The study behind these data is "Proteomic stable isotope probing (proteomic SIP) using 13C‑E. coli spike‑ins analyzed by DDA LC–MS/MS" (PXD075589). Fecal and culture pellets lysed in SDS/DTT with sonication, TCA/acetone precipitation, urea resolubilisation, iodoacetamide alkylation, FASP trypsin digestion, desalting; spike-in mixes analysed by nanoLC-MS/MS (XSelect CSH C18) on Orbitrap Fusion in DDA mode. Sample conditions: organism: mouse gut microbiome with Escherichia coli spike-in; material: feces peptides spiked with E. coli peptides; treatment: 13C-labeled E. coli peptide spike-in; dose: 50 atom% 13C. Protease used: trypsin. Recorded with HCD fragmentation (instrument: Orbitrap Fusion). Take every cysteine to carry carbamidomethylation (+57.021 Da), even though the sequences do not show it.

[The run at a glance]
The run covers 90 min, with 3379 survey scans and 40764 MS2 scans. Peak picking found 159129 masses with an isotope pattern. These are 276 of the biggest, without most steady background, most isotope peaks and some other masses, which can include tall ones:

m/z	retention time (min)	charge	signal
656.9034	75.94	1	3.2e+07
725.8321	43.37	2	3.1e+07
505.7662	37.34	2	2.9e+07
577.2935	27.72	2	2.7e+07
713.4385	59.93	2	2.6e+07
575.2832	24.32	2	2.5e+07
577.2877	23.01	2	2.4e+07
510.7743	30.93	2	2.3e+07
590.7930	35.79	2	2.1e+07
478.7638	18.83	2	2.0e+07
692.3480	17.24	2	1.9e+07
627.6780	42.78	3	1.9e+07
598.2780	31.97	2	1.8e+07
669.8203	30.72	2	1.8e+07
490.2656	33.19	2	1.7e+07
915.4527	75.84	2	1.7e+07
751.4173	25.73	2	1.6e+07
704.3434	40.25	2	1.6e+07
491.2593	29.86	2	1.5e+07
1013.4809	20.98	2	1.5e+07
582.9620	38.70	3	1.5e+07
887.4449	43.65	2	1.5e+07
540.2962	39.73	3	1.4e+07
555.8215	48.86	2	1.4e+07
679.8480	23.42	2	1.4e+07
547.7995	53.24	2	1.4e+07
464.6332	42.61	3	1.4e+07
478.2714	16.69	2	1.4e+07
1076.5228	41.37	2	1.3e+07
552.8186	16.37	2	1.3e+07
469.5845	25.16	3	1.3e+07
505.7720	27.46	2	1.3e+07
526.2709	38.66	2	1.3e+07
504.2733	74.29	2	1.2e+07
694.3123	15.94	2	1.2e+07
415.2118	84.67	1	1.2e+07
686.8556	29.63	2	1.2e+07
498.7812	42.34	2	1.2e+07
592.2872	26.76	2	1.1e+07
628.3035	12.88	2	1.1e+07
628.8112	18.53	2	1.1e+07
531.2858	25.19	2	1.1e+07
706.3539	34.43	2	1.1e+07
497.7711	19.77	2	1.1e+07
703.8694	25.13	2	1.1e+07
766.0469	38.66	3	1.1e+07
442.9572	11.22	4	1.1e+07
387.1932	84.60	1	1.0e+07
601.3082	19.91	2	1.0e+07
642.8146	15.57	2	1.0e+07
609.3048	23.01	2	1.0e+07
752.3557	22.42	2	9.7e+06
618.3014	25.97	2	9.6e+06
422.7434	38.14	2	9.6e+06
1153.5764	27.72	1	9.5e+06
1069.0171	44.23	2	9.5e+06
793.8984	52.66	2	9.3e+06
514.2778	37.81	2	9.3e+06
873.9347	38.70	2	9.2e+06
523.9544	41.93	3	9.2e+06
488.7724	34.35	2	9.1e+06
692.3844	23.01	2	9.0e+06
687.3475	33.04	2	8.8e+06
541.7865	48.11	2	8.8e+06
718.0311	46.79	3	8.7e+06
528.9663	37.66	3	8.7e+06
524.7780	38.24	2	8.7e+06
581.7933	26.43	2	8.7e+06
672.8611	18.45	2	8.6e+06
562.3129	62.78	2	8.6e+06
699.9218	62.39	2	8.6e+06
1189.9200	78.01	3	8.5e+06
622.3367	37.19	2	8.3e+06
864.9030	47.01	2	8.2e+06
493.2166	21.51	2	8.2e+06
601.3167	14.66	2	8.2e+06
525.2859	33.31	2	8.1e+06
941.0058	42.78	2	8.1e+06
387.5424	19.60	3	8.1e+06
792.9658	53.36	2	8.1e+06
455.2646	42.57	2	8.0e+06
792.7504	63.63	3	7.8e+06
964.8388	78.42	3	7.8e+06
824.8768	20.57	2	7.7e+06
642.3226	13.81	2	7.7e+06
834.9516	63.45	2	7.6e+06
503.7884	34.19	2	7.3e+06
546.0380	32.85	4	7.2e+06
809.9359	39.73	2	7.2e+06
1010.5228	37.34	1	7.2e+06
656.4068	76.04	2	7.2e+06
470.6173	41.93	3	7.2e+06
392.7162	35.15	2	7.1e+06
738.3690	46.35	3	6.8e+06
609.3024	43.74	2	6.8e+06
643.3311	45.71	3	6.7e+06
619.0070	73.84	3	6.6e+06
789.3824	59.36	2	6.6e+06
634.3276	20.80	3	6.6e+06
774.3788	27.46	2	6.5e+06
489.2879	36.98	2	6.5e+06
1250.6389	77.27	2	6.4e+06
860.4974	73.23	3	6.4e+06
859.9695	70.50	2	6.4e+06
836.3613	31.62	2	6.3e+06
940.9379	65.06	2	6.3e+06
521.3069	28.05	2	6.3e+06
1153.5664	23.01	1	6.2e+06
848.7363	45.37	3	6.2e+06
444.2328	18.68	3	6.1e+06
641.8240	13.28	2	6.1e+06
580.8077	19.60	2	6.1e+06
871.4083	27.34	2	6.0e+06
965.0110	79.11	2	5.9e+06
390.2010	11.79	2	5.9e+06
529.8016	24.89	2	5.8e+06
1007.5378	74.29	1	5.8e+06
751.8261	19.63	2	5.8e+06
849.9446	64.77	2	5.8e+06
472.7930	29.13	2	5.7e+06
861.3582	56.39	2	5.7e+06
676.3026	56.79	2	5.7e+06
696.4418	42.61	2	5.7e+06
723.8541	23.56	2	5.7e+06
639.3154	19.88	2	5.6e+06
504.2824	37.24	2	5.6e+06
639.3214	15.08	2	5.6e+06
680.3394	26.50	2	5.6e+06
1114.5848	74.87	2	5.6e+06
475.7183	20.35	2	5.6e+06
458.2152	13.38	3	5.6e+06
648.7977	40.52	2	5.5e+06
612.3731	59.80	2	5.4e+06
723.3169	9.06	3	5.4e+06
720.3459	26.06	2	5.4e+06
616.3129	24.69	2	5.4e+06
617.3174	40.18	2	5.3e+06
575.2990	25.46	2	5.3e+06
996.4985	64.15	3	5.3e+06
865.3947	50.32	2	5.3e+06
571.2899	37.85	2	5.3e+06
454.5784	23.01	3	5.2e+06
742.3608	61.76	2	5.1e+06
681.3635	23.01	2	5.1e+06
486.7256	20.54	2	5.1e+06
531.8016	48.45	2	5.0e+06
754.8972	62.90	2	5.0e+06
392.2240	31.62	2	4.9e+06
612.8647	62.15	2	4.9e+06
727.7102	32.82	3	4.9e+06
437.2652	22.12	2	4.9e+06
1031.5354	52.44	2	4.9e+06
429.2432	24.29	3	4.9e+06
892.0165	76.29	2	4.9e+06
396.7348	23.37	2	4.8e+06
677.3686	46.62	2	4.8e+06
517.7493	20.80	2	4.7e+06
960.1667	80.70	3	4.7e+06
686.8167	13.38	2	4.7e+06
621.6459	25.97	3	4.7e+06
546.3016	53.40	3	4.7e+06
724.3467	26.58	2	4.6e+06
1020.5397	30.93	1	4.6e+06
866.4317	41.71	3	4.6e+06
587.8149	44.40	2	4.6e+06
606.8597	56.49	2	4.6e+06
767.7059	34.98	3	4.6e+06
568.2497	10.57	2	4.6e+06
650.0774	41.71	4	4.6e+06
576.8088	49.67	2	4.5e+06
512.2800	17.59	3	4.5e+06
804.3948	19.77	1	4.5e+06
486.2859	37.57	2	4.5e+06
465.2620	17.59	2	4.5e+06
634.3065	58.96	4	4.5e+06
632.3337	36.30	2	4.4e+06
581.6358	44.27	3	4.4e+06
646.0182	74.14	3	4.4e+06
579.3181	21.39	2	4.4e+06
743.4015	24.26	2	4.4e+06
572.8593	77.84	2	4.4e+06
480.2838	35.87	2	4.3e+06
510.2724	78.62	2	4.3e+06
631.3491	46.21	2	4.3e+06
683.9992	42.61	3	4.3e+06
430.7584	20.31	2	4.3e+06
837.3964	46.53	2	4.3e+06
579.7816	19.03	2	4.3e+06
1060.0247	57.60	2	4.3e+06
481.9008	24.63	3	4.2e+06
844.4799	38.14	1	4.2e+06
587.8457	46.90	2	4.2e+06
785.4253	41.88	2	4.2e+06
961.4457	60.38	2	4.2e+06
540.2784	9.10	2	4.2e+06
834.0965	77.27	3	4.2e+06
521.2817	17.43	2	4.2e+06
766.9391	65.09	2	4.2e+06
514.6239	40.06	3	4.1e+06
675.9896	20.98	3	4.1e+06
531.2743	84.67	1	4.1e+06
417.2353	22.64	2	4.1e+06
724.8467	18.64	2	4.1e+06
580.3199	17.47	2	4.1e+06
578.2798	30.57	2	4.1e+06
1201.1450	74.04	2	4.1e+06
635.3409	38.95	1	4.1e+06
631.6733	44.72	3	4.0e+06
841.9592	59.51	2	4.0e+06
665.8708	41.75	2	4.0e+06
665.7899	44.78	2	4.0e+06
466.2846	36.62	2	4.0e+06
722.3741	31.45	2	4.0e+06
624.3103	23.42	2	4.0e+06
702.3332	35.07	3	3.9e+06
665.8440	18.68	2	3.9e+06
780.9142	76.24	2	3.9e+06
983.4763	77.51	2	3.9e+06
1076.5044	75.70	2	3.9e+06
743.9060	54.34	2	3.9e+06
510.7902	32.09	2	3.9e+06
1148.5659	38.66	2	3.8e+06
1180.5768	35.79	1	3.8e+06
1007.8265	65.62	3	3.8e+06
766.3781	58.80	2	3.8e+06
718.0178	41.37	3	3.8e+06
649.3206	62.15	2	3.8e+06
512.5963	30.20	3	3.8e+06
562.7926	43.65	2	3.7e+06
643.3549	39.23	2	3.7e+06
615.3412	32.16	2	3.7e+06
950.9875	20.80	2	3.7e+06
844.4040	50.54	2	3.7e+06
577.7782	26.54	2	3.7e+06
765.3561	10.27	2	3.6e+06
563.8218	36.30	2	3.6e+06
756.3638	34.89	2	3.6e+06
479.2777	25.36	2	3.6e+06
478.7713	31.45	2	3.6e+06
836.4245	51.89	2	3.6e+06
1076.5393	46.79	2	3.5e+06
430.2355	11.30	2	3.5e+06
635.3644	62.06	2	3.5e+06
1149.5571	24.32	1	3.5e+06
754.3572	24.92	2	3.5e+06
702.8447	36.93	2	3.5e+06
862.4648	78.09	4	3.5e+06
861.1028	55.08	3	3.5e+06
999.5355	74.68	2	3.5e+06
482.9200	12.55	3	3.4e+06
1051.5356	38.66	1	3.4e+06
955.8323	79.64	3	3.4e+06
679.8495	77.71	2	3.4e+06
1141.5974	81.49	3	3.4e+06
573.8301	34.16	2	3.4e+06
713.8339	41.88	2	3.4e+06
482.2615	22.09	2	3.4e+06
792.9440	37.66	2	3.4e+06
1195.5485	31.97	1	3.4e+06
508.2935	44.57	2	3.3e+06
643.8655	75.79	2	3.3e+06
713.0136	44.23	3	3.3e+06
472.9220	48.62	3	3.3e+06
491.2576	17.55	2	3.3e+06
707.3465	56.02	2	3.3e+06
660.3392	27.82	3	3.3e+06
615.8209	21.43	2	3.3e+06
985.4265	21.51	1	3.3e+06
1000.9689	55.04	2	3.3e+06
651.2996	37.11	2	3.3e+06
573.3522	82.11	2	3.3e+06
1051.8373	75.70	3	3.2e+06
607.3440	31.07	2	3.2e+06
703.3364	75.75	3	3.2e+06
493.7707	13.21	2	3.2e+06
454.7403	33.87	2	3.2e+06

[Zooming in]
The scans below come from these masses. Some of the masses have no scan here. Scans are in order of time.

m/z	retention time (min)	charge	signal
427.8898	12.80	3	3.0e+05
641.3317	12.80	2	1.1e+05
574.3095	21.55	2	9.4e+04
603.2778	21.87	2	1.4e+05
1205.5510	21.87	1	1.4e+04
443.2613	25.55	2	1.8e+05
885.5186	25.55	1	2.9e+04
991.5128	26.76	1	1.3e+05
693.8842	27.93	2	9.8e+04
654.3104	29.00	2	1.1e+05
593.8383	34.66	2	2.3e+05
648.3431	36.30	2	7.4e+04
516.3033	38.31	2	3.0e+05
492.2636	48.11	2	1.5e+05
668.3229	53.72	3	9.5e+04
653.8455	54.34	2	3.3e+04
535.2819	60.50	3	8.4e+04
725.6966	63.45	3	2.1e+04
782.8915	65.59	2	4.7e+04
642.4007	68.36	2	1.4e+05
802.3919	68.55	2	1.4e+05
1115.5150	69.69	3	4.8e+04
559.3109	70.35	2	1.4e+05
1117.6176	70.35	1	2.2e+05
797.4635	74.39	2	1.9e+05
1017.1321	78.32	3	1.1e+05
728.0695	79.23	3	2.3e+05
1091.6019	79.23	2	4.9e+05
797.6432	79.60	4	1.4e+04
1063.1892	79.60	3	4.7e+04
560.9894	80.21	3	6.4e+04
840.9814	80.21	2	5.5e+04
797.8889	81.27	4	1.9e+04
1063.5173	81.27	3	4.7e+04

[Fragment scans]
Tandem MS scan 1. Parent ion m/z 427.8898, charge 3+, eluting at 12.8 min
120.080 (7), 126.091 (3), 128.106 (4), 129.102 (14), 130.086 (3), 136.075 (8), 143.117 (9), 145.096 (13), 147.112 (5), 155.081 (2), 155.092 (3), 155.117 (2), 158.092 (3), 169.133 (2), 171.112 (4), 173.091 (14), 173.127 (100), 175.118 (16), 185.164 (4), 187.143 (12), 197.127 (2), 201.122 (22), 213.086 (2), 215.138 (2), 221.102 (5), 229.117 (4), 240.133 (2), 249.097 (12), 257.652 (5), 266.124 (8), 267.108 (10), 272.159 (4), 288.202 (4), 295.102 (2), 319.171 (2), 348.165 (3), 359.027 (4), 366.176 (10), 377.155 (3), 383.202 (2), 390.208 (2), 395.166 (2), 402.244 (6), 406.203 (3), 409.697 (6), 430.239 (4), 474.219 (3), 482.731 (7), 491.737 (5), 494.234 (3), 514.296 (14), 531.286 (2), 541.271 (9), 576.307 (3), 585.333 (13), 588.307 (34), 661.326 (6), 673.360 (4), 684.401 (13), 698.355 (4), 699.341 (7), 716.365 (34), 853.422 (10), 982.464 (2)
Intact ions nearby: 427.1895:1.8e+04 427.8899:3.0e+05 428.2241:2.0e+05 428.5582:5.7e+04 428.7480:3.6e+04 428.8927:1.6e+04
Sequences that fit: {"SLVEHQGENLR": "confident"}
Labelled peaks:
| m/z | ion |
|---|---|
| 158.09 | y1-NH3 |
| 173.13 | a2 |
| 175.12 | y1 |
| 201.12 | b2 |
| 229.12 | internal VE |
| 249.10 | internal EH-H2O |
| 266.12 | internal HQ |
| 267.11 | internal EH |
| 288.20 | y2 |
| 348.17 | internal VEH-H2O |
| 366.18 | internal VEH |
| 377.16 | internal EHQ-H2O |
| 395.17 | internal EHQ |
| 402.24 | y3 |
| 482.73 | y8-H2O^2 |
| 491.74 | y8^2 |
| 494.23 | internal VEHQ |
| 531.29 | y4 |
| 541.27 | y9^2 |
| 588.31 | y5 |
| 698.36 | y6-H2O |
| 699.34 | y6-NH3 |
| 716.37 | y6 |
| 853.42 | y7 |
| 982.46 | y8 |

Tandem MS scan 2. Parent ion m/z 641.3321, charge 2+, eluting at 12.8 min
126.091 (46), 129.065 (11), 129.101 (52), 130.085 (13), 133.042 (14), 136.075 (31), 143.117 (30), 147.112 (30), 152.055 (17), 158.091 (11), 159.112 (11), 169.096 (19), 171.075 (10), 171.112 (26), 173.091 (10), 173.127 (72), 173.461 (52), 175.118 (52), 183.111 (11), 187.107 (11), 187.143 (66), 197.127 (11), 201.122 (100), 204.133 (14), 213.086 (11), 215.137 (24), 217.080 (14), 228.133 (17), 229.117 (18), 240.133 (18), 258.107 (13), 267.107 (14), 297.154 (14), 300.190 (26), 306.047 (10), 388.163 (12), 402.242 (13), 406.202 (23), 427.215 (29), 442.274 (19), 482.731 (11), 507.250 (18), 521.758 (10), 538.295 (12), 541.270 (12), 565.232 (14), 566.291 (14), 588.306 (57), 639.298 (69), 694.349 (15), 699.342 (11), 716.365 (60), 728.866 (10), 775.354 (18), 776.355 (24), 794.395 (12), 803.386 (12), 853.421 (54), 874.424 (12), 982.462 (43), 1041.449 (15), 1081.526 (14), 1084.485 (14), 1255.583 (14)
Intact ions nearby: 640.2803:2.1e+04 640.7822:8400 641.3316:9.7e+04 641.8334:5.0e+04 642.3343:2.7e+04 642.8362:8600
Same neutral mass as scan 1, in a different charge state and at about the same time. Shared peaks include that scan's b2, y1, y3, y5, y6, y7, y8 and y9^2.
Sequences that fit: {"SLVEHQGENLR": "confident"}
Labelled peaks:
| m/z | ion |
|---|---|
| 158.09 | y1-NH3 |
| 173.13 | a2 |
| 175.12 | y1 |
| 183.11 | b2-H2O |
| 201.12 | b2 |
| 300.19 | b3 |
| 402.24 | y3 |
| 427.22 | y7^2 |
| 482.73 | y8-H2O^2 |
| 538.30 | a5 |
| 541.27 | y9^2 |
| 566.29 | b5 |
| 588.31 | y5 |
| 694.35 | b6 |
| 699.34 | y6-NH3 |
| 716.37 | y6 |
| 853.42 | y7 |
| 982.46 | y8 |
| 1081.53 | y9 |

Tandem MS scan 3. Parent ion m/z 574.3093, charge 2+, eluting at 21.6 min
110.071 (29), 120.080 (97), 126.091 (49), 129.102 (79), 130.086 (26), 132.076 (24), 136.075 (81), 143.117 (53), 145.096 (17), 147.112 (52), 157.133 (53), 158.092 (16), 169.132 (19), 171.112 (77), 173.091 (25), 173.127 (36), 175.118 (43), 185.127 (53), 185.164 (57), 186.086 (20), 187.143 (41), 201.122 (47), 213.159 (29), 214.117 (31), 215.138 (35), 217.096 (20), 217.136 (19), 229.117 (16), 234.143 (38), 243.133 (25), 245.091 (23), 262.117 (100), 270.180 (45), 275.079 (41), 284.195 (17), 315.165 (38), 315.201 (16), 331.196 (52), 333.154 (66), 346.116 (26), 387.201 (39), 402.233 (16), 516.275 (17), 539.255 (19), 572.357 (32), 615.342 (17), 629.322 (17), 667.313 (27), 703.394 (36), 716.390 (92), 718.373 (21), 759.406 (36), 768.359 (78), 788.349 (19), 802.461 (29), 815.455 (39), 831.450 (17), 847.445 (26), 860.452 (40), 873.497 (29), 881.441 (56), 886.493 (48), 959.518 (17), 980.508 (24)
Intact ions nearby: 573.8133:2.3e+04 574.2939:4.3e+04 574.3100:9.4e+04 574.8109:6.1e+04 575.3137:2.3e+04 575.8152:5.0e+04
Sequences that fit: {"FNAVTVNAPSK": "confident"}
Labelled peaks:
| m/z | ion |
|---|---|
| 120.08 | immonium F |
| 129.10 | y1-H2O |
| 130.09 | y1-NH3 |
| 147.11 | y1 |
| 234.14 | y2 |
| 245.09 | b2-NH3 |
| 262.12 | b2 |
| 315.17 | internal TVN |
| 331.20 | y3 |
| 333.15 | b3 |
| 402.23 | y4 |
| 516.28 | y5 |
| 615.34 | y6 |
| 716.39 | y7 |
| 815.46 | y8 |
| 886.49 | y9 |

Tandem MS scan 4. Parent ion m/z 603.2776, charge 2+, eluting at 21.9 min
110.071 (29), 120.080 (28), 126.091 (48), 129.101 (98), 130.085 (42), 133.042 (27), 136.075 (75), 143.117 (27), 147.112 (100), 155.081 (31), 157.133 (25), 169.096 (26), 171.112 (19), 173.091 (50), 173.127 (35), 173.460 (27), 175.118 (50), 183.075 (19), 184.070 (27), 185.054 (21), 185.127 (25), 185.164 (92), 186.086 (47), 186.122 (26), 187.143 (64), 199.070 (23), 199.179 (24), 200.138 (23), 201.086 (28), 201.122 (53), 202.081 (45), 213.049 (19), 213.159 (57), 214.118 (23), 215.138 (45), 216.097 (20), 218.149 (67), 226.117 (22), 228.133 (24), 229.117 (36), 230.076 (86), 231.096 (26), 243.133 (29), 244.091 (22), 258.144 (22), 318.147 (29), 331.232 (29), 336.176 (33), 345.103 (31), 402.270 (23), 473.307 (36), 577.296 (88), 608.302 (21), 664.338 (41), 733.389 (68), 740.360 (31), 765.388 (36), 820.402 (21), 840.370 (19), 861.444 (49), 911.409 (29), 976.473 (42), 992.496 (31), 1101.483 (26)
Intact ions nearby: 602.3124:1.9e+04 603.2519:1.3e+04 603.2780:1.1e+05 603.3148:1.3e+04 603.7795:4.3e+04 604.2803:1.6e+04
Sequences that fit: {"NDDQMEAALAK": "confident"}
Labelled peaks:
| m/z | ion |
|---|---|
| 129.10 | y1-H2O |
| 130.09 | y1-NH3 |
| 147.11 | y1 |
| 200.14 | y2-H2O |
| 201.12 | y2-NH3 |
| 202.08 | a2 |
| 213.05 | b2-NH3 |
| 218.15 | y2 |
| 230.08 | b2 |
| 331.23 | y3 |
| 345.10 | b3 |
| 402.27 | y4 |
| 473.31 | y5 |
| 733.39 | y7 |
| 861.44 | y8 |
| 976.47 | y9 |

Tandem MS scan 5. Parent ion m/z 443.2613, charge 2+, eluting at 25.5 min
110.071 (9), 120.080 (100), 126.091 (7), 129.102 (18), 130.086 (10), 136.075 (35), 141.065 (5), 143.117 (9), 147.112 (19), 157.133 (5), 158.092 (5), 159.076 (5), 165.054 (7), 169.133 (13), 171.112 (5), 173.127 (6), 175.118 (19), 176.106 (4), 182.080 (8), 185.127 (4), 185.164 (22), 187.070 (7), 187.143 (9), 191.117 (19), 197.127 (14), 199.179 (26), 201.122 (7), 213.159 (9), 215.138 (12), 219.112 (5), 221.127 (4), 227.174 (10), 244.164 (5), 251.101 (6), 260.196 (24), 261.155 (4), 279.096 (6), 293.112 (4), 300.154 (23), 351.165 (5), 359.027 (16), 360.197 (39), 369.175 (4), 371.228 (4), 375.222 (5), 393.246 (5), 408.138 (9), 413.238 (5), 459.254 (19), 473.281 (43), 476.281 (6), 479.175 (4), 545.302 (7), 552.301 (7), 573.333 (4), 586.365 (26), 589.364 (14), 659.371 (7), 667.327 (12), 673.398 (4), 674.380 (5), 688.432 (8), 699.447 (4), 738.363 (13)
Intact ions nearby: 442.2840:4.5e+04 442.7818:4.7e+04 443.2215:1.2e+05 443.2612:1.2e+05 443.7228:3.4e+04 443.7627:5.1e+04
Sequences that fit: {"ADILIGAGR": "probable"}
Labelled peaks:
| m/z | ion |
|---|---|
| 158.09 | y1-NH3 |
| 159.08 | a2 |
| 175.12 | y1 |
| 187.07 | b2 |
| 300.15 | b3 |
| 360.20 | y4 |
| 413.24 | b4 |
| 473.28 | y5 |
| 586.37 | y6 |
| 699.45 | y7 |

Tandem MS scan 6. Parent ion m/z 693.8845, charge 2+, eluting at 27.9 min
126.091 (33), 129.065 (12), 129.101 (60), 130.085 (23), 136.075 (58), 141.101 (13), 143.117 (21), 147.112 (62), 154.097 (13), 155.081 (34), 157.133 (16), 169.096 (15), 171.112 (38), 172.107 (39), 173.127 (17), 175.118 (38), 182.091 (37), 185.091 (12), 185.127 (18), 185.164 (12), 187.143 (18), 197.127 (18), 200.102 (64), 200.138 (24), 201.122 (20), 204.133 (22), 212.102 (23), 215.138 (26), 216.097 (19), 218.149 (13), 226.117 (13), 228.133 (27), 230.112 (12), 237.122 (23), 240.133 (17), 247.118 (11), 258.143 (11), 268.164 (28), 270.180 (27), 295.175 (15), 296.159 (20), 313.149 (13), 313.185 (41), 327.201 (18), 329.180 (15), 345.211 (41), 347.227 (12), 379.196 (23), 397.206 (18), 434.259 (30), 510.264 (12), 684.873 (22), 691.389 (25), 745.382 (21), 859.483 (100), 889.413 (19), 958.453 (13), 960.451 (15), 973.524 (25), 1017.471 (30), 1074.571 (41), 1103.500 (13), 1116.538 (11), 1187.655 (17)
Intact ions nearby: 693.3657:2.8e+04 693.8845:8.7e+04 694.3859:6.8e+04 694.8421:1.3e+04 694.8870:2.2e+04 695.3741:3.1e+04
Sequences that fit: {"QAITNPNTISSIK": "confident"}
Labelled peaks:
| m/z | ion |
|---|---|
| 129.10 | y1-H2O |
| 130.09 | y1-NH3 |
| 147.11 | y1 |
| 172.11 | a2 |
| 182.09 | b2-H2O |
| 200.10 | b2 |
| 295.18 | b3-H2O |
| 296.16 | b3-NH3 |
| 313.15 | internal TNP |
| 313.19 | b3 |
| 329.18 | internal ITN |
| 347.23 | y3 |
| 397.21 | b4-NH3 |
| 434.26 | y4 |
| 510.26 | b5-H2O |
| 684.87 | prec-H2O^2 |
| 859.48 | y8 |
| 973.52 | y9 |
| 1074.57 | y10 |
| 1187.66 | y11 |

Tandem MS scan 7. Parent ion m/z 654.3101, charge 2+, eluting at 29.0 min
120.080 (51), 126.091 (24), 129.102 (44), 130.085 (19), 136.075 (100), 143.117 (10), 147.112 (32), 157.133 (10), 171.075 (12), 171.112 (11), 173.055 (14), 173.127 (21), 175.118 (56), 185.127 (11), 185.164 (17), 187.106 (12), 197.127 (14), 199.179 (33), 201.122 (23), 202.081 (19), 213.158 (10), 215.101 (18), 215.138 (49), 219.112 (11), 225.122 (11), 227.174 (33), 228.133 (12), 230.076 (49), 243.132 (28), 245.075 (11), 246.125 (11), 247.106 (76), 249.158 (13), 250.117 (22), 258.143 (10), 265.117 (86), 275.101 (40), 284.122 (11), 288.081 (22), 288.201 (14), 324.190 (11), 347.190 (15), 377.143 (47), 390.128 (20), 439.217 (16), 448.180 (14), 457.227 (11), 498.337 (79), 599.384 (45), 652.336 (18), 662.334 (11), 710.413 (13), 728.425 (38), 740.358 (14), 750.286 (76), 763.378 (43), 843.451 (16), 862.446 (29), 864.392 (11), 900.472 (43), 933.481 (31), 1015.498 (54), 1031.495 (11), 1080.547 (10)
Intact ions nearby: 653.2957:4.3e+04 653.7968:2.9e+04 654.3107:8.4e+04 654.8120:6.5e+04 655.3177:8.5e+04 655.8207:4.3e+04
Sequences that fit: {"EYDGDETPIIR": "confident"}
Labelled peaks:
| m/z | ion |
|---|---|
| 136.08 | immonium Y |
| 175.12 | y1 |
| 265.12 | a2 |
| 275.10 | b2-H2O |
| 288.08 | internal DGD |
| 288.20 | y2 |
| 390.13 | b3-H2O |
| 498.34 | y4 |
| 599.38 | y5 |
| 710.41 | y6-H2O |
| 728.43 | y6 |
| 843.45 | y7 |
| 900.47 | y8 |
| 1015.50 | y9 |

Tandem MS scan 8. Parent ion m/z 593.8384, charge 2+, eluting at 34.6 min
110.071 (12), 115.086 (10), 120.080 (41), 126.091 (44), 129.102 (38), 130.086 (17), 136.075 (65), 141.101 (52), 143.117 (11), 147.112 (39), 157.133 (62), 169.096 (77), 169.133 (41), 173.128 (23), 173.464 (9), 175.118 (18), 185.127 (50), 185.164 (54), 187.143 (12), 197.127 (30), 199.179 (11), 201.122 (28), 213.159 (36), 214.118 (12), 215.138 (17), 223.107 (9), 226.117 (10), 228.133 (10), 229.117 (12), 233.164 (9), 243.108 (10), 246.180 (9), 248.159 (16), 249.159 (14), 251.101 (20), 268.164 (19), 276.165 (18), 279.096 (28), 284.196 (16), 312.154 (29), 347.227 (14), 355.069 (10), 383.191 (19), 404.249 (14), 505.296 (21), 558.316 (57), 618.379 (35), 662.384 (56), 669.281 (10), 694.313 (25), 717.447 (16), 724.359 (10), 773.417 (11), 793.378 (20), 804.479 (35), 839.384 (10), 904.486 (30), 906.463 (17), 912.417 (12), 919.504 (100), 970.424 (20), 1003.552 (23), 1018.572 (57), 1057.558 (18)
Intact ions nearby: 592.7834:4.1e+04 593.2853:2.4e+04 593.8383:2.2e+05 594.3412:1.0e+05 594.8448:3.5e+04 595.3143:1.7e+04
Sequences that fit: {"APVDSVLTGTVK": "confident"}
Labelled peaks:
| m/z | ion |
|---|---|
| 129.10 | y1-H2O |
| 130.09 | y1-NH3 |
| 141.10 | a2 |
| 147.11 | y1 |
| 169.10 | b2 |
| 246.18 | y2 |
| 268.16 | b3 |
| 312.15 | internal PVD |
| 347.23 | y3 |
| 383.19 | b4 |
| 404.25 | y4 |
| 505.30 | y5 |
| 558.32 | y11^2 |
| 618.38 | y6 |
| 717.45 | y7 |
| 804.48 | y8 |
| 919.50 | y9 |
| 1018.57 | y10 |

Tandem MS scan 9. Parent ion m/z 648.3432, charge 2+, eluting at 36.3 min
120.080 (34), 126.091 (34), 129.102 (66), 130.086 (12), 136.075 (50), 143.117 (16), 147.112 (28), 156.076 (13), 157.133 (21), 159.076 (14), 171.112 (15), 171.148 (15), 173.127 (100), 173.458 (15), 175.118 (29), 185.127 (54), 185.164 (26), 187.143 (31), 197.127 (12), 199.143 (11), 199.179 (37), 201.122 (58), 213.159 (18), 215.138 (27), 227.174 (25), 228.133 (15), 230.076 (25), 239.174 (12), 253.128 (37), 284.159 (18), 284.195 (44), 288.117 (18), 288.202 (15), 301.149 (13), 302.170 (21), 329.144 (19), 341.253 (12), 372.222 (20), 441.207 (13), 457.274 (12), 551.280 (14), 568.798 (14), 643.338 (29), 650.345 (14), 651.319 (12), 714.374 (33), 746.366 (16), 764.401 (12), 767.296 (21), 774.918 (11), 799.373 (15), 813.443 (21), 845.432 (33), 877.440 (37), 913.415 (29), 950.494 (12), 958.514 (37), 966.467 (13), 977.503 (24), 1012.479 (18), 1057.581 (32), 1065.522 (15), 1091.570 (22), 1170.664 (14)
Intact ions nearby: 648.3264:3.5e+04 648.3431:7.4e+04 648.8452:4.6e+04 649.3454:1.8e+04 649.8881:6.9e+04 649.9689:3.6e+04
Sequences that fit: {"LAVVNGAMVSTPH": "confident"}
Labelled peaks:
| m/z | ion |
|---|---|
| 156.08 | y1 |
| 157.13 | a2 |
| 185.13 | b2 |
| 253.13 | y2 |
| 284.20 | b3 |
| 441.21 | y4 |
| 799.37 | y8 |
| 913.42 | y9 |
| 1012.48 | y10 |

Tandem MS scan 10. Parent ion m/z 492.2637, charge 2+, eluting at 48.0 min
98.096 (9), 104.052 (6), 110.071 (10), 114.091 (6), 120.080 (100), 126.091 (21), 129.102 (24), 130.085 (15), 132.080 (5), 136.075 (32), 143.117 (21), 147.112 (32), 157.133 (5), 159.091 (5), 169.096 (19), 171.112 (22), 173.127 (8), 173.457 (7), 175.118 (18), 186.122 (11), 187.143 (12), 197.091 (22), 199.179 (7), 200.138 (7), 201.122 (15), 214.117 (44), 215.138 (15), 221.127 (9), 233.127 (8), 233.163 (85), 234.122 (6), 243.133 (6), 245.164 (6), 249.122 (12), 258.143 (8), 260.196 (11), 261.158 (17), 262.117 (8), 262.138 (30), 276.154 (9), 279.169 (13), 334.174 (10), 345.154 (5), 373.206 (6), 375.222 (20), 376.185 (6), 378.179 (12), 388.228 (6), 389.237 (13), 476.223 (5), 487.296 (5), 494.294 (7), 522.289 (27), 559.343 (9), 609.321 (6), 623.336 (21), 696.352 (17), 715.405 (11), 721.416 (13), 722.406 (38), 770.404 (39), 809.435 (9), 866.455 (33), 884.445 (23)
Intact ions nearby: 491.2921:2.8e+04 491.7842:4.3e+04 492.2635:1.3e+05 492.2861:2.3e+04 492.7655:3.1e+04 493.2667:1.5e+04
Sequences that fit: {"VNFTFLDK": "confident"}
Labelled peaks:
| m/z | ion |
|---|---|
| 120.08 | immonium F |
| 129.10 | y1-H2O |
| 130.09 | y1-NH3 |
| 147.11 | y1 |
| 186.12 | a2 |
| 197.09 | b2-NH3 |
| 214.12 | b2 |
| 262.14 | y2 |
| 375.22 | y3 |
| 376.19 | internal FLD |
| 522.29 | y4 |
| 623.34 | y5 |
| 770.40 | y6 |
| 884.45 | y7 |

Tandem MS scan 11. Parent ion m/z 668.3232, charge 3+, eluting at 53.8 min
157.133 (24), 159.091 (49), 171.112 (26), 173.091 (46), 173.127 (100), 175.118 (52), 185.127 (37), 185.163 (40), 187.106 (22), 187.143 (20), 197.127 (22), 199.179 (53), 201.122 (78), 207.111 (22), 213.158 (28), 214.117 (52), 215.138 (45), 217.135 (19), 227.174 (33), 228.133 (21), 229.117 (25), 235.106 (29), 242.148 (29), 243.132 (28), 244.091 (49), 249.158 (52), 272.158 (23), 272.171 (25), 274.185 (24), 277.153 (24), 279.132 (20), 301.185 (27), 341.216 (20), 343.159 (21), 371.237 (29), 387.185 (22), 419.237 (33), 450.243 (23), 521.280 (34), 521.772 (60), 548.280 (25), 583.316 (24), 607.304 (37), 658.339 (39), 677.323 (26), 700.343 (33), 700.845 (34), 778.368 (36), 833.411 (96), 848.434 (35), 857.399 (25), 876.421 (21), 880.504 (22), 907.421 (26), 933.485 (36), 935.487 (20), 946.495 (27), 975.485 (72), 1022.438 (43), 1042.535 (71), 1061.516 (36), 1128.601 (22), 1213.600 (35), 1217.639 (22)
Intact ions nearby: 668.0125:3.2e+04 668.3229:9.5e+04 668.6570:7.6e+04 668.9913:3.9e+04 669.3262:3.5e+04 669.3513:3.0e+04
Sequences that fit: {"VNENFWGNPSSLHAFGAR": "confident"}
Labelled peaks:
| m/z | ion |
|---|---|
| 159.09 | immonium W |
| 175.12 | y1 |
| 214.12 | b2 |
| 343.16 | b3 |
| 450.24 | y4 |
| 521.28 | y5 |
| 521.77 | y10^2 |
| 607.30 | y12^2 |
| 658.34 | y6 |
| 700.34 | y13^2 |
| 700.85 | y13^2 13C |
| 1042.54 | y10 |
| 1213.60 | y12 |

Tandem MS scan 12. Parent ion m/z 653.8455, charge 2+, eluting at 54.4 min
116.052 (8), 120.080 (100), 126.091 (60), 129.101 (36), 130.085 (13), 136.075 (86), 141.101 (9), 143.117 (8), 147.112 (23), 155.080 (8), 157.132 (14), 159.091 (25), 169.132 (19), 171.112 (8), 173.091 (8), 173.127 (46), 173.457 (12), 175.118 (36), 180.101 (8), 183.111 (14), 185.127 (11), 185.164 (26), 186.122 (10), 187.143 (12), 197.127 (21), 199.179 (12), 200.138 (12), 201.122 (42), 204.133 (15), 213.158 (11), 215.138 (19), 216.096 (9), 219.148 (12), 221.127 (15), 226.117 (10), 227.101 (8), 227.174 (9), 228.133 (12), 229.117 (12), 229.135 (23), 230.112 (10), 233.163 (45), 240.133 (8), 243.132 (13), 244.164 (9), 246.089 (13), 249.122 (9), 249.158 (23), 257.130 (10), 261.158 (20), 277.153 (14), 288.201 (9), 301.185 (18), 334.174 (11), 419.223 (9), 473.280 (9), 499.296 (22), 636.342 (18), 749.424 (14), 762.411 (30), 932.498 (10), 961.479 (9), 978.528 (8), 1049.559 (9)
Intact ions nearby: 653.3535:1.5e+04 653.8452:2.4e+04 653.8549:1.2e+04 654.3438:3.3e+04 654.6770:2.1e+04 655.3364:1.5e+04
Sequences that fit: {"SLMNVPFVTGNK": "likely"}
Labelled peaks:
| m/z | ion |
|---|---|
| 120.08 | immonium F |
| 129.10 | y1-H2O |
| 130.09 | y1-NH3 |
| 147.11 | y1 |
| 173.13 | a2 |
| 183.11 | b2-H2O |
| 201.12 | b2 |
| 261.16 | y2 |
| 419.22 | y4 |
| 762.41 | y7 |

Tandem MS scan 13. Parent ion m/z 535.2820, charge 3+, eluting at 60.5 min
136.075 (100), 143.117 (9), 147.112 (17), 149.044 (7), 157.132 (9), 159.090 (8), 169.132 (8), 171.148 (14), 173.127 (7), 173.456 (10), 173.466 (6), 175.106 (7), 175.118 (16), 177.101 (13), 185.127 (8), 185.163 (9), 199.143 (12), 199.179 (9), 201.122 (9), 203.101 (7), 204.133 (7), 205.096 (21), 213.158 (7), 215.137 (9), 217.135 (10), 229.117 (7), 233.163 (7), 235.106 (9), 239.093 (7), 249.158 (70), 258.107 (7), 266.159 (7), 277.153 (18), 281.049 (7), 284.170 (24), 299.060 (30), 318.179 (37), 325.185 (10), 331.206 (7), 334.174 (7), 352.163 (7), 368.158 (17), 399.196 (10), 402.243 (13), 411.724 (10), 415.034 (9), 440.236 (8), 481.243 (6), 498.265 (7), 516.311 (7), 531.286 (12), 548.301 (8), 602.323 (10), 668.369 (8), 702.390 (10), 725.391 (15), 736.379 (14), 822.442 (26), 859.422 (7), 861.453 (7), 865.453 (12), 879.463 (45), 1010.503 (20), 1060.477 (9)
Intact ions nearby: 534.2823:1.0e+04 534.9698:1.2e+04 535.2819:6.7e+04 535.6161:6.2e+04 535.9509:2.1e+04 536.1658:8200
Sequences that fit: {"LYGFLMGPGGLVDHK": "confident"}
Labelled peaks:
| m/z | ion |
|---|---|
| 136.08 | immonium Y |
| 147.11 | y1 |
| 177.10 | internal GF-CO |
| 185.16 | internal LV-CO |
| 205.10 | internal GF |
| 213.16 | internal LV |
| 249.16 | a2 |
| 266.16 | y2-H2O |
| 277.15 | b2 |
| 284.17 | y2 |
| 318.18 | internal GFL |
| 325.19 | internal PGGL |
| 334.17 | b3 |
| 368.16 | internal YGF |
| 399.20 | y3 |
| 411.72 | y8^2 |
| 440.24 | y9^2 |
| 481.24 | b4 |
| 498.27 | y4 |
| 668.37 | y6 |
| 725.39 | y7 |
| 822.44 | y8 |
| 861.45 | y9-H2O |
| 879.46 | y9 |
| 1010.50 | y10 |

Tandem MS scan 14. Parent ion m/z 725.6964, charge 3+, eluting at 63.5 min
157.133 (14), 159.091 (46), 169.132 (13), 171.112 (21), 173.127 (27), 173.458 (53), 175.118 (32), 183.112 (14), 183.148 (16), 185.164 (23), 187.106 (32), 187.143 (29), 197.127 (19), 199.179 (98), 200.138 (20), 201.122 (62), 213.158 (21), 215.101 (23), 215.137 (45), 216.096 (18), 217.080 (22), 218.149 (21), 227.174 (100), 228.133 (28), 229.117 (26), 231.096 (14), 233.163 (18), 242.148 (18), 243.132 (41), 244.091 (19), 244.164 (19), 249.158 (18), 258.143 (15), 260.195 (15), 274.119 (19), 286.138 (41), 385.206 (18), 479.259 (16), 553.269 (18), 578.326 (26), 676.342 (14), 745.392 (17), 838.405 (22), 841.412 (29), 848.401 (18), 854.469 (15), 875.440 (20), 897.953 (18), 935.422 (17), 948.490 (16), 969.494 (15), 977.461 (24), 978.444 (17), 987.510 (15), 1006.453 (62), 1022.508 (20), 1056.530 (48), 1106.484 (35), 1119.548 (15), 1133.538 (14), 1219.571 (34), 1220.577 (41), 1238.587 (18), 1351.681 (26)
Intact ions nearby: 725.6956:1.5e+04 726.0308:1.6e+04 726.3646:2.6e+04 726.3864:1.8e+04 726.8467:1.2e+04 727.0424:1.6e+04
Sequences that fit: {"IPHESGNEAAISDYLVNFAK": "probable"}
Labelled peaks:
| m/z | ion |
|---|---|
| 183.11 | y3^2 |
| 183.15 | a2 |
| 200.14 | y2-H2O |
| 201.12 | y2-NH3 |
| 218.15 | y2 |
| 385.21 | internal EAAI |
| 479.26 | y4 |
| 578.33 | y5 |
| 854.47 | y7 |
| 935.42 | b9 |
| 969.49 | y8 |
| 1006.45 | b10 |
| 1056.53 | y9 |

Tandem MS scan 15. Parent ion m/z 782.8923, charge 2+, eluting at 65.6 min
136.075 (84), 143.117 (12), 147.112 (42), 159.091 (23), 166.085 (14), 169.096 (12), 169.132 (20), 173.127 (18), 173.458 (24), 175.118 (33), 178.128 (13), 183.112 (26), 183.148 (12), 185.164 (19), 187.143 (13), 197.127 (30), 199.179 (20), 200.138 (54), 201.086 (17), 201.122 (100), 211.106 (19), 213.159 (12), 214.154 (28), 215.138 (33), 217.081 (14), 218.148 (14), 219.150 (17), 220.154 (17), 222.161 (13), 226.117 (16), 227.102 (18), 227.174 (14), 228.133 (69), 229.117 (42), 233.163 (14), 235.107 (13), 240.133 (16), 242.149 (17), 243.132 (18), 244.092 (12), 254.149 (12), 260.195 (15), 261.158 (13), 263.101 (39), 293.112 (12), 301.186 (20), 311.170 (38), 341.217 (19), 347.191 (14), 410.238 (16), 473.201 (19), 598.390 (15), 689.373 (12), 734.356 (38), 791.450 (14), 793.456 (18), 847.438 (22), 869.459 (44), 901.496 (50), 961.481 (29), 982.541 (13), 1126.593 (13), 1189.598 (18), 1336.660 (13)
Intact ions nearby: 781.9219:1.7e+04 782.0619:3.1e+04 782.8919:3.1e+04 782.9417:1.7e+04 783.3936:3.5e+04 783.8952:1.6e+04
Sequences that fit: {"EVFDLNITEDELK": "confident"}
Labelled peaks:
| m/z | ion |
|---|---|
| 147.11 | y1 |
| 201.12 | a2 |
| 211.11 | b2-H2O |
| 229.12 | b2 |
| 260.20 | y2 |
| 341.22 | internal LNI |
| 473.20 | b4-H2O |
| 734.36 | y6 |
| 847.44 | y7 |
| 961.48 | y8 |
| 1189.60 | y10 |
| 1336.66 | y11 |

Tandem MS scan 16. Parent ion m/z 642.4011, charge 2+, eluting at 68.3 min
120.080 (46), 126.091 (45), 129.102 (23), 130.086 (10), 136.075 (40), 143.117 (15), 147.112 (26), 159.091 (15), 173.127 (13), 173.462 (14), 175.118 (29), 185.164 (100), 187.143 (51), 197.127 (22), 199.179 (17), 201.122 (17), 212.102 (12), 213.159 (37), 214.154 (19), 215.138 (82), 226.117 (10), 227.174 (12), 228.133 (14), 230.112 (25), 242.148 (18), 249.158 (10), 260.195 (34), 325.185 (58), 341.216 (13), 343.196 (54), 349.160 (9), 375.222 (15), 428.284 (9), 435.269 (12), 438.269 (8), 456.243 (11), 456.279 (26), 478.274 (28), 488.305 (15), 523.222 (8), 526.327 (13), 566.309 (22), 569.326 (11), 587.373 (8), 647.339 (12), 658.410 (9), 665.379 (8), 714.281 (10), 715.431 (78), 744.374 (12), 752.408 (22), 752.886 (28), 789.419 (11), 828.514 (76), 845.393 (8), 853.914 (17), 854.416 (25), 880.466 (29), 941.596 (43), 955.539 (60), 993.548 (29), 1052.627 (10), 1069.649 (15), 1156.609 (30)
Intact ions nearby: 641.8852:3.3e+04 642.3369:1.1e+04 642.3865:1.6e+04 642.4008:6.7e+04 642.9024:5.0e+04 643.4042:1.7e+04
Sequences that fit: {"ITQIIGAVLDIK": "confident"}
Labelled peaks:
| m/z | ion |
|---|---|
| 129.10 | y1-H2O |
| 130.09 | y1-NH3 |
| 147.11 | y1 |
| 185.16 | internal VL-CO |
| 187.14 | a2 |
| 197.13 | b2-H2O |
| 199.18 | internal II-CO |
| 212.10 | internal TQ-H2O |
| 213.16 | internal VL |
| 214.15 | internal QI-CO |
| 215.14 | b2 |
| 227.17 | internal II |
| 228.13 | internal GAV |
| 230.11 | internal TQ |
| 242.15 | internal QI |
| 260.20 | y2 |
| 325.19 | b3-H2O |
| 341.22 | internal IGAV |
| 343.20 | b3 |
| 375.22 | y3 |
| 428.28 | a4 |
| 438.27 | b4-H2O |
| 456.28 | b4 |
| 488.31 | y4 |
| 526.33 | y10-H2O^2 |
| 587.37 | y5 |
| 658.41 | y6 |
| 715.43 | y7 |
| 828.51 | y8 |
| 941.60 | y9 |
| 1052.63 | y10-NH3 |
| 1069.65 | y10 |

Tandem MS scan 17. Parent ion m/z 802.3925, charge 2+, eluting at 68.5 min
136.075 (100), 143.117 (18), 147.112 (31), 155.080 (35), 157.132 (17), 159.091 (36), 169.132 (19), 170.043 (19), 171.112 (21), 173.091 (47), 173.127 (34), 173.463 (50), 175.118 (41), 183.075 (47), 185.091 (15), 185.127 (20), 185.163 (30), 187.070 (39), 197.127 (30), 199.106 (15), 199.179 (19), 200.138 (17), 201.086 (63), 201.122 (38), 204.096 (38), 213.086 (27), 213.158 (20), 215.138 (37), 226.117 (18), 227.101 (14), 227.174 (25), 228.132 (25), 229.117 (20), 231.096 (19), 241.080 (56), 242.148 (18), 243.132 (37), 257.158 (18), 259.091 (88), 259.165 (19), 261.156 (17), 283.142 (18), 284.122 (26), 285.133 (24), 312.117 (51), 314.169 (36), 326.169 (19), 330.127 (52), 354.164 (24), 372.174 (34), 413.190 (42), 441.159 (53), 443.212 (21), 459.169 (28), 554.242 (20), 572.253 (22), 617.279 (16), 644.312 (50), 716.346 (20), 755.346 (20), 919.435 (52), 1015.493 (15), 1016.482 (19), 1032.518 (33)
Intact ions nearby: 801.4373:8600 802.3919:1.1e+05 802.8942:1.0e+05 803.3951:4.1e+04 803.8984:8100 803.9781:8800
Sequences that fit: unknown

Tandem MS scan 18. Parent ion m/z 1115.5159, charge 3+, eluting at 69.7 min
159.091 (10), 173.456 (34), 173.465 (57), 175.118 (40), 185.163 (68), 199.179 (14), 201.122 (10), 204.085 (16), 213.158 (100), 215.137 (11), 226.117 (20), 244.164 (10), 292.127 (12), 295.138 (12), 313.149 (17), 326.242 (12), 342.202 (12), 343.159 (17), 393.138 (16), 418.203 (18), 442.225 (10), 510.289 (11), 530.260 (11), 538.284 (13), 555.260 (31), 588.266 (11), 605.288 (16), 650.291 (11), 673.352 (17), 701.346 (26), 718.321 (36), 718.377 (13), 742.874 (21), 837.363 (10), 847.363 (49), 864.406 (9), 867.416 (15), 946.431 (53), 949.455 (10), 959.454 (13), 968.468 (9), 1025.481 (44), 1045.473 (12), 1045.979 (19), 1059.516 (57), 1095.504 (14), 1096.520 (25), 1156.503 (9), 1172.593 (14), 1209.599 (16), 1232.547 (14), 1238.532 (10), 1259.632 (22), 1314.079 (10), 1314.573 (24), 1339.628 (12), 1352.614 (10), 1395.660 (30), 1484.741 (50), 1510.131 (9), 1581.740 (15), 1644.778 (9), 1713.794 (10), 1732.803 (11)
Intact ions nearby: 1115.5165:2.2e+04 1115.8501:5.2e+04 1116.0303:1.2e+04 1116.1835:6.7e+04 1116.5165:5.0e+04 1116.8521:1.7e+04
Sequences that fit: {"VLIDNYYCDVGDSVSCPQSIIVEYHQDR": "confident"}
Labelled peaks:
| m/z | ion |
|---|---|
| 175.12 | y1 |
| 185.16 | a2 |
| 201.12 | internal SI |
| 213.16 | b2 |
| 226.12 | internal PQ |
| 295.14 | internal PQS-H2O |
| 313.15 | internal PQS |
| 326.24 | b3 |
| 342.20 | internal LID |
| 343.16 | internal IDN |
| 393.14 | internal DNY |
| 418.20 | y3 |
| 530.26 | y8^2 |
| 538.28 | b5-NH3 |
| 555.26 | y4 |
| 701.35 | b6-NH3 |
| 718.32 | y5 |
| 718.38 | b6 |
| 742.87 | y12^2 |
| 847.36 | y6 |
| 864.41 | b7-NH3 |
| 946.43 | y7 |
| 959.45 | y16^2 |
| 1045.47 | y18^2 |
| 1045.98 | y18^2 13C |
| 1059.52 | y8 |
| 1172.59 | y9 |
| 1232.55 | y21^2 |
| 1238.53 | b10-NH3 |
| 1259.63 | y10 |
| 1314.08 | y22^2 |
| 1314.57 | y22^2 13C |
| 1484.74 | y12 |
| 1510.13 | y25^2 |
| 1644.78 | y13 |
| 1713.79 | y14-H2O |

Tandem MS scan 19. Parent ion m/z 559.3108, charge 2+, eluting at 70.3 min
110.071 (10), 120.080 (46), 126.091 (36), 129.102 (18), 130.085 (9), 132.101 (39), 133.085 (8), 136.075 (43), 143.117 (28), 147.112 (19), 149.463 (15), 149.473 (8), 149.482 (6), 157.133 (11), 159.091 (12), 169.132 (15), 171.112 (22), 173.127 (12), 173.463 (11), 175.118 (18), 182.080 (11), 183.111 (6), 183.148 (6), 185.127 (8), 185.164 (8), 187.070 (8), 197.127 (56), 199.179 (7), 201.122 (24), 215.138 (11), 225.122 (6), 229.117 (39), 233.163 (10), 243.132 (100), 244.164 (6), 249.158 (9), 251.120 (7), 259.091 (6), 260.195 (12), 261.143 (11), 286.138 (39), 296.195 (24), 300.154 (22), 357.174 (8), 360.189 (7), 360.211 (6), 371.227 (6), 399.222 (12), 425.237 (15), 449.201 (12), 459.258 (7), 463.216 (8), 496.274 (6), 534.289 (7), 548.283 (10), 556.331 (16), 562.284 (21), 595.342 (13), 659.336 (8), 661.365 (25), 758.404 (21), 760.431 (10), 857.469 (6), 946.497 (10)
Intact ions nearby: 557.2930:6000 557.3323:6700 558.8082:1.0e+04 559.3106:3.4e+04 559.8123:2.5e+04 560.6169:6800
Sequences that fit: {"IGEVYPVVEL": "confident"}
Labelled peaks:
| m/z | ion |
|---|---|
| 132.10 | y1 |
| 136.08 | immonium Y |
| 143.12 | a2 |
| 171.11 | b2 |
| 243.13 | y2-H2O |
| 261.14 | y2 |
| 286.14 | internal GEV |
| 296.20 | internal PVV |
| 300.15 | b3 |
| 360.19 | internal VYP |
| 360.21 | y3 |
| 371.23 | a4 |
| 399.22 | b4 |
| 425.24 | internal PVVE |
| 449.20 | internal GEVY |
| 459.26 | internal VYPV |
| 534.29 | a5 |
| 556.33 | y5 |
| 562.28 | b5 |
| 659.34 | b6 |
| 758.40 | b7 |
| 857.47 | b8 |

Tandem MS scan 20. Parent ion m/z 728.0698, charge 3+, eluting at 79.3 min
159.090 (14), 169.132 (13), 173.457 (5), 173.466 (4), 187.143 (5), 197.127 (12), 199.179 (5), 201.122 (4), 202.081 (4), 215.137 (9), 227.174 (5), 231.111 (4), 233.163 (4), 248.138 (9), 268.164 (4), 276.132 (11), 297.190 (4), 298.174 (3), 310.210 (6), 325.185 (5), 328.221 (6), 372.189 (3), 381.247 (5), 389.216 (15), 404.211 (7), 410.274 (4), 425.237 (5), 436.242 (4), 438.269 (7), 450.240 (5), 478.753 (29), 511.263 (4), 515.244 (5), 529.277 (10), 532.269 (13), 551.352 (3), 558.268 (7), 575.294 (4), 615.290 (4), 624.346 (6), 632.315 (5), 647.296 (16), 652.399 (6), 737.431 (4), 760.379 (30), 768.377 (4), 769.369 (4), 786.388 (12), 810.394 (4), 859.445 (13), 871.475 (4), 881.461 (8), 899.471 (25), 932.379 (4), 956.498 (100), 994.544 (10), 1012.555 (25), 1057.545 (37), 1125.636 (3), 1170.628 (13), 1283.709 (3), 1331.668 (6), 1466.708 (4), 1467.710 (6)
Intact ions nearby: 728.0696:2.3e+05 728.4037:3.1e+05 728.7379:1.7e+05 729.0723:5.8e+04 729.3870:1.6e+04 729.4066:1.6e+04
Sequences that fit: {"QFLWGPGLLITPVLDQGAEK": "confident"}
Labelled peaks:
| m/z | ion |
|---|---|
| 159.09 | immonium W |
| 169.13 | internal PV-CO |
| 187.14 | internal IT-CO |
| 197.13 | internal PV |
| 199.18 | internal LL-CO |
| 215.14 | internal IT |
| 227.17 | internal LL |
| 248.14 | a2 |
| 268.16 | internal PGL |
| 276.13 | b2 |
| 298.17 | internal TPV |
| 310.21 | internal PVL |
| 325.19 | internal GPGL |
| 328.22 | internal LIT |
| 372.19 | b3-NH3 |
| 381.25 | internal PGLL |
| 389.22 | b3 |
| 404.21 | y4 |
| 425.24 | internal PVLD |
| 478.75 | y9^2 |
| 515.24 | y5-NH3 |
| 529.28 | y10^2 |
| 532.27 | y5 |
| 558.27 | b4-NH3 |
| 575.29 | b4 |
| 615.29 | b5-NH3 |
| 632.32 | b5 |
| 647.30 | y6 |
| 760.38 | y7 |
| 768.38 | b7-H2O |
| 769.37 | b7-NH3 |
| 786.39 | b7 |
| 859.45 | y8 |
| 871.48 | a8 |
| 881.46 | b8-H2O |
| 899.47 | b8 |
| 956.50 | y9 |
| 994.54 | b9-H2O |
| 1012.56 | b9 |
| 1057.55 | y10 |
| 1125.64 | b10 |
| 1170.63 | y11 |
| 1283.71 | y12 |

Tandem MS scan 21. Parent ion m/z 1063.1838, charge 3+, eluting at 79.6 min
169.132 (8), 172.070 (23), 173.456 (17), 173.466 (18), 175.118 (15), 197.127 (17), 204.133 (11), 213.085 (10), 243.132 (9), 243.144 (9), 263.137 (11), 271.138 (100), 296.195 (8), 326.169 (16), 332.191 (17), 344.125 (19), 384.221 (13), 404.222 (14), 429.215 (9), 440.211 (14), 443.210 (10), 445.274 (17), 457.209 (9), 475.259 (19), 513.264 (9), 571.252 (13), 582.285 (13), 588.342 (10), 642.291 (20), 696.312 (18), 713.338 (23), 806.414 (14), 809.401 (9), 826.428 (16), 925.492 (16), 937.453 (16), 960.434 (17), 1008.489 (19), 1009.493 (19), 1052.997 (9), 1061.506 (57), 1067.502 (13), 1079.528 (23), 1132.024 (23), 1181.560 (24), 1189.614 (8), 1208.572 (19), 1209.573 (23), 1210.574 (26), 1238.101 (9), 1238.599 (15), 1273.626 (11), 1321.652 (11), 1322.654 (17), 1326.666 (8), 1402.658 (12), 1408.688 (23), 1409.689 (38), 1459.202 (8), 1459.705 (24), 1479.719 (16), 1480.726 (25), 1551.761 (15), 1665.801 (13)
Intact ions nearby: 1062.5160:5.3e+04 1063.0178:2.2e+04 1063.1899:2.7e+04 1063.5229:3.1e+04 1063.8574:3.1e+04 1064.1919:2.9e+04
Sequences that fit: {"NGVIEEALVETIGCSGMTHSAAMAAEILQGK": "confident"}
Labelled peaks:
| m/z | ion |
|---|---|
| 172.07 | b2 |
| 204.13 | y2 |
| 243.14 | a3 |
| 271.14 | b3 |
| 332.19 | y3 |
| 384.22 | b4 |
| 443.21 | internal IEEA |
| 445.27 | y4 |
| 513.26 | b5 |
| 696.31 | b7-NH3 |
| 713.34 | b7 |
| 809.40 | b8-NH3 |
| 826.43 | b8 |
| 925.49 | b9 |
| 960.43 | y19^2 |
| 1067.50 | y21^2 |
| 1132.02 | y22^2 |
| 1181.56 | y23^2 |
| 1189.61 | y12 |
| 1238.10 | y24^2 |
| 1238.60 | y24^2 13C |
| 1273.63 | y25^2 |
| 1326.67 | y13 |
| 1402.66 | y27^2 |
| 1459.20 | y28^2 |
| 1459.71 | y28^2 13C |

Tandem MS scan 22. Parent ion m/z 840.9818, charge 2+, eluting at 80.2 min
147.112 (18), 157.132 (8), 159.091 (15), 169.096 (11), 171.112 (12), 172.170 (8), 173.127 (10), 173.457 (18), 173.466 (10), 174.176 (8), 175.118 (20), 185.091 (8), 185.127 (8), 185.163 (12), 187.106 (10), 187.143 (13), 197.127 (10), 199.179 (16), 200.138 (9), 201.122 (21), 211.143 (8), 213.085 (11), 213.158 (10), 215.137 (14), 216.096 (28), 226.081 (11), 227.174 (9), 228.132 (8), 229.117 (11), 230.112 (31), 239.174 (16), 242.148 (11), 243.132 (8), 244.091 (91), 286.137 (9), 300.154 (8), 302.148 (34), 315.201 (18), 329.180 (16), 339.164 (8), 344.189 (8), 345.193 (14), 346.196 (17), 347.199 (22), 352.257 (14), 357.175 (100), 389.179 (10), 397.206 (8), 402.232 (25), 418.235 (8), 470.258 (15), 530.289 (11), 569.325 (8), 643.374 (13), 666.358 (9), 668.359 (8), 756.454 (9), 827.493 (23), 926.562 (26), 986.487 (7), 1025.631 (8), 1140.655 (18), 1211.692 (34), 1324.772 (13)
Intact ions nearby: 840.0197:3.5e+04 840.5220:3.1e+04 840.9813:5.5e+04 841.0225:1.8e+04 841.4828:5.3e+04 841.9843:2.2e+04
Sequences that fit: {"NELIADVVALLQSPAK": "confident"}
Labelled peaks:
| m/z | ion |
|---|---|
| 147.11 | y1 |
| 157.13 | internal IA-CO |
| 169.10 | internal PA |
| 171.11 | internal VA |
| 185.09 | internal SP |
| 185.13 | internal IA |
| 199.18 | internal LI-CO |
| 200.14 | y2-H2O |
| 201.12 | y2-NH3 |
| 215.14 | internal EL-CO |
| 216.10 | a2 |
| 226.08 | b2-H2O |
| 227.17 | internal LI |
| 242.15 | internal LQ |
| 243.13 | internal EL |
| 244.09 | b2 |
| 286.14 | internal ADV |
| 300.15 | internal IAD |
| 315.20 | y3 |
| 329.18 | a3 |
| 339.16 | b3-H2O |
| 357.18 | b3 |
| 402.23 | y4 |
| 470.26 | b4 |
| 530.29 | y5 |
| 643.37 | y6 |
| 756.45 | y7 |
| 827.49 | y8 |
| 926.56 | y9 |
| 1025.63 | y10 |
| 1140.66 | y11 |
| 1211.69 | y12 |
| 1324.77 | y13 |

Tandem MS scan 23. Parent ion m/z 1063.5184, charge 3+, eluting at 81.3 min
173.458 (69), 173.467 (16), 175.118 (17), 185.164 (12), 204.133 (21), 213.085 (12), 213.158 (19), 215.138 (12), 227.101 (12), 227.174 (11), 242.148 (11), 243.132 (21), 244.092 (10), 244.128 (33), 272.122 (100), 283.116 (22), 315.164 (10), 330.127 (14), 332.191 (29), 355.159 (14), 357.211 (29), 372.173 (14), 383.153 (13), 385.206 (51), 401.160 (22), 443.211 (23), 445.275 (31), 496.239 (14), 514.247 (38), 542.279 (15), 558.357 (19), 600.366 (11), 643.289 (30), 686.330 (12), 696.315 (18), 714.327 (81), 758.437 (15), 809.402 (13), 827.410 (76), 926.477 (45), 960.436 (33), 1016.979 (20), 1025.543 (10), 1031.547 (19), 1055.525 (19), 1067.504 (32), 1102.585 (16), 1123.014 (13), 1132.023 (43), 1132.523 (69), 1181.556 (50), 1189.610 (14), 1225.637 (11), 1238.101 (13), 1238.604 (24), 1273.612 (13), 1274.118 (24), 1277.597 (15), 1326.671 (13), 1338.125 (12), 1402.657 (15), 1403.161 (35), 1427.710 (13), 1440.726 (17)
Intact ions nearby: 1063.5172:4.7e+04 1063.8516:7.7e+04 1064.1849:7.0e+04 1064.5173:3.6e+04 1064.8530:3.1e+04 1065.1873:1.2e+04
Compared with scan 21, this peptide measures about 1.00 Da heavier. Shared peaks include scan 21's y12, y19^2, y21^2, y22^2, y23^2, y24^2, y25^2 and y27^2. Shifted by that mass: that scan's b7 to 714.33, b9 to 926.48.
Sequences that fit: {"N(+0.98)GVIEEALVETIGCSGMTHSAAMAAEILQGK": "confident"}
Labelled peaks:
| m/z | ion |
|---|---|
| 185.16 | internal VI-CO |
| 204.13 | y2 |
| 213.16 | internal VI |
| 215.14 | internal TI |
| 227.17 | internal IL |
| 242.15 | internal LQ |
| 243.13 | internal IE |
| 244.13 | a3 |
| 272.12 | b3 |
| 315.16 | y3-NH3 |
| 330.13 | internal EEA |
| 332.19 | y3 |
| 357.21 | a4 |
| 372.17 | internal IEE |
| 385.21 | b4 |
| 443.21 | internal IEEA |
| 445.28 | y4 |
| 496.24 | b5-H2O |
| 514.25 | b5 |
| 558.36 | y5 |
| 643.29 | b6 |
| 686.33 | a7 |
| 696.32 | b7-H2O |
| 714.33 | b7 |
| 758.44 | y7 |
| 809.40 | b8-H2O |
| 827.41 | b8 |
| 926.48 | b9 |
| 960.44 | y19^2 |
| 1016.98 | y20^2 |
| 1031.55 | y10 |
| 1055.53 | b10 |
| 1067.50 | y21^2 |
| 1102.59 | y11 |
| 1123.01 | y22-H2O^2 |
| 1132.02 | y22^2 |
| 1132.52 | y22^2 13C |
| 1181.56 | y23^2 |
| 1189.61 | y12 |
| 1238.10 | y24^2 |
| 1238.60 | y24^2 13C |
| 1273.61 | y25^2 |
| 1274.12 | y25^2 13C |
| 1326.67 | b13 |
| 1338.13 | y26^2 |
| 1402.66 | y27^2 |
| 1403.16 | y27^2 13C |
| 1427.71 | y14 |

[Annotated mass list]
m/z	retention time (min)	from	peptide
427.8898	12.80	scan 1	SLVEHQGENLR
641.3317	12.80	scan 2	SLVEHQGENLR
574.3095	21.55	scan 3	FNAVTVNAPSK
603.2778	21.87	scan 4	NDDQMEAALAK
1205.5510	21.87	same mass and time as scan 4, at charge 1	NDDQMEAALAK
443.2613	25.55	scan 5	ADILIGAGR
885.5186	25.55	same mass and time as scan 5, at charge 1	ADILIGAGR
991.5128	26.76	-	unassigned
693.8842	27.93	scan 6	QAITNPNTISSIK
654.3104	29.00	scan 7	EYDGDETPIIR
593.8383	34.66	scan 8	APVDSVLTGTVK
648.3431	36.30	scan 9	LAVVNGAMVSTPH
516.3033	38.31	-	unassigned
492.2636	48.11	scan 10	VNFTFLDK
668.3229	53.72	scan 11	VNENFWGNPSSLHAFGAR
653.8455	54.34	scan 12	SLMNVPFVTGNK (uncertain)
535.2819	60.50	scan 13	LYGFLMGPGGLVDHK
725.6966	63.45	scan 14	IPHESGNEAAISDYLVNFAK
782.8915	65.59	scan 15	EVFDLNITEDELK
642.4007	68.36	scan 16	ITQIIGAVLDIK
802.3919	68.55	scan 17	unassigned
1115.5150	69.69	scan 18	VLIDNYYCDVGDSVSCPQSIIVEYHQDR
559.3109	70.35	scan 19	IGEVYPVVEL
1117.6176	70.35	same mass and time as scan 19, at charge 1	IGEVYPVVEL
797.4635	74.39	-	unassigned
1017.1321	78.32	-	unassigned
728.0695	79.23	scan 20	QFLWGPGLLITPVLDQGAEK
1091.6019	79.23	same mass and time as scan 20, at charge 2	QFLWGPGLLITPVLDQGAEK
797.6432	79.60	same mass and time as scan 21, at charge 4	NGVIEEALVETIGCSGMTHSAAMAAEILQGK
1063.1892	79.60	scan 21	NGVIEEALVETIGCSGMTHSAAMAAEILQGK
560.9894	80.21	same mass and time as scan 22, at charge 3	NELIADVVALLQSPAK
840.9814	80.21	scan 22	NELIADVVALLQSPAK
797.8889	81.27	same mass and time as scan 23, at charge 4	N(+0.98)GVIEEALVETIGCSGMTHSAAMAAEILQGK
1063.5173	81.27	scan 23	N(+0.98)GVIEEALVETIGCSGMTHSAAMAAEILQGK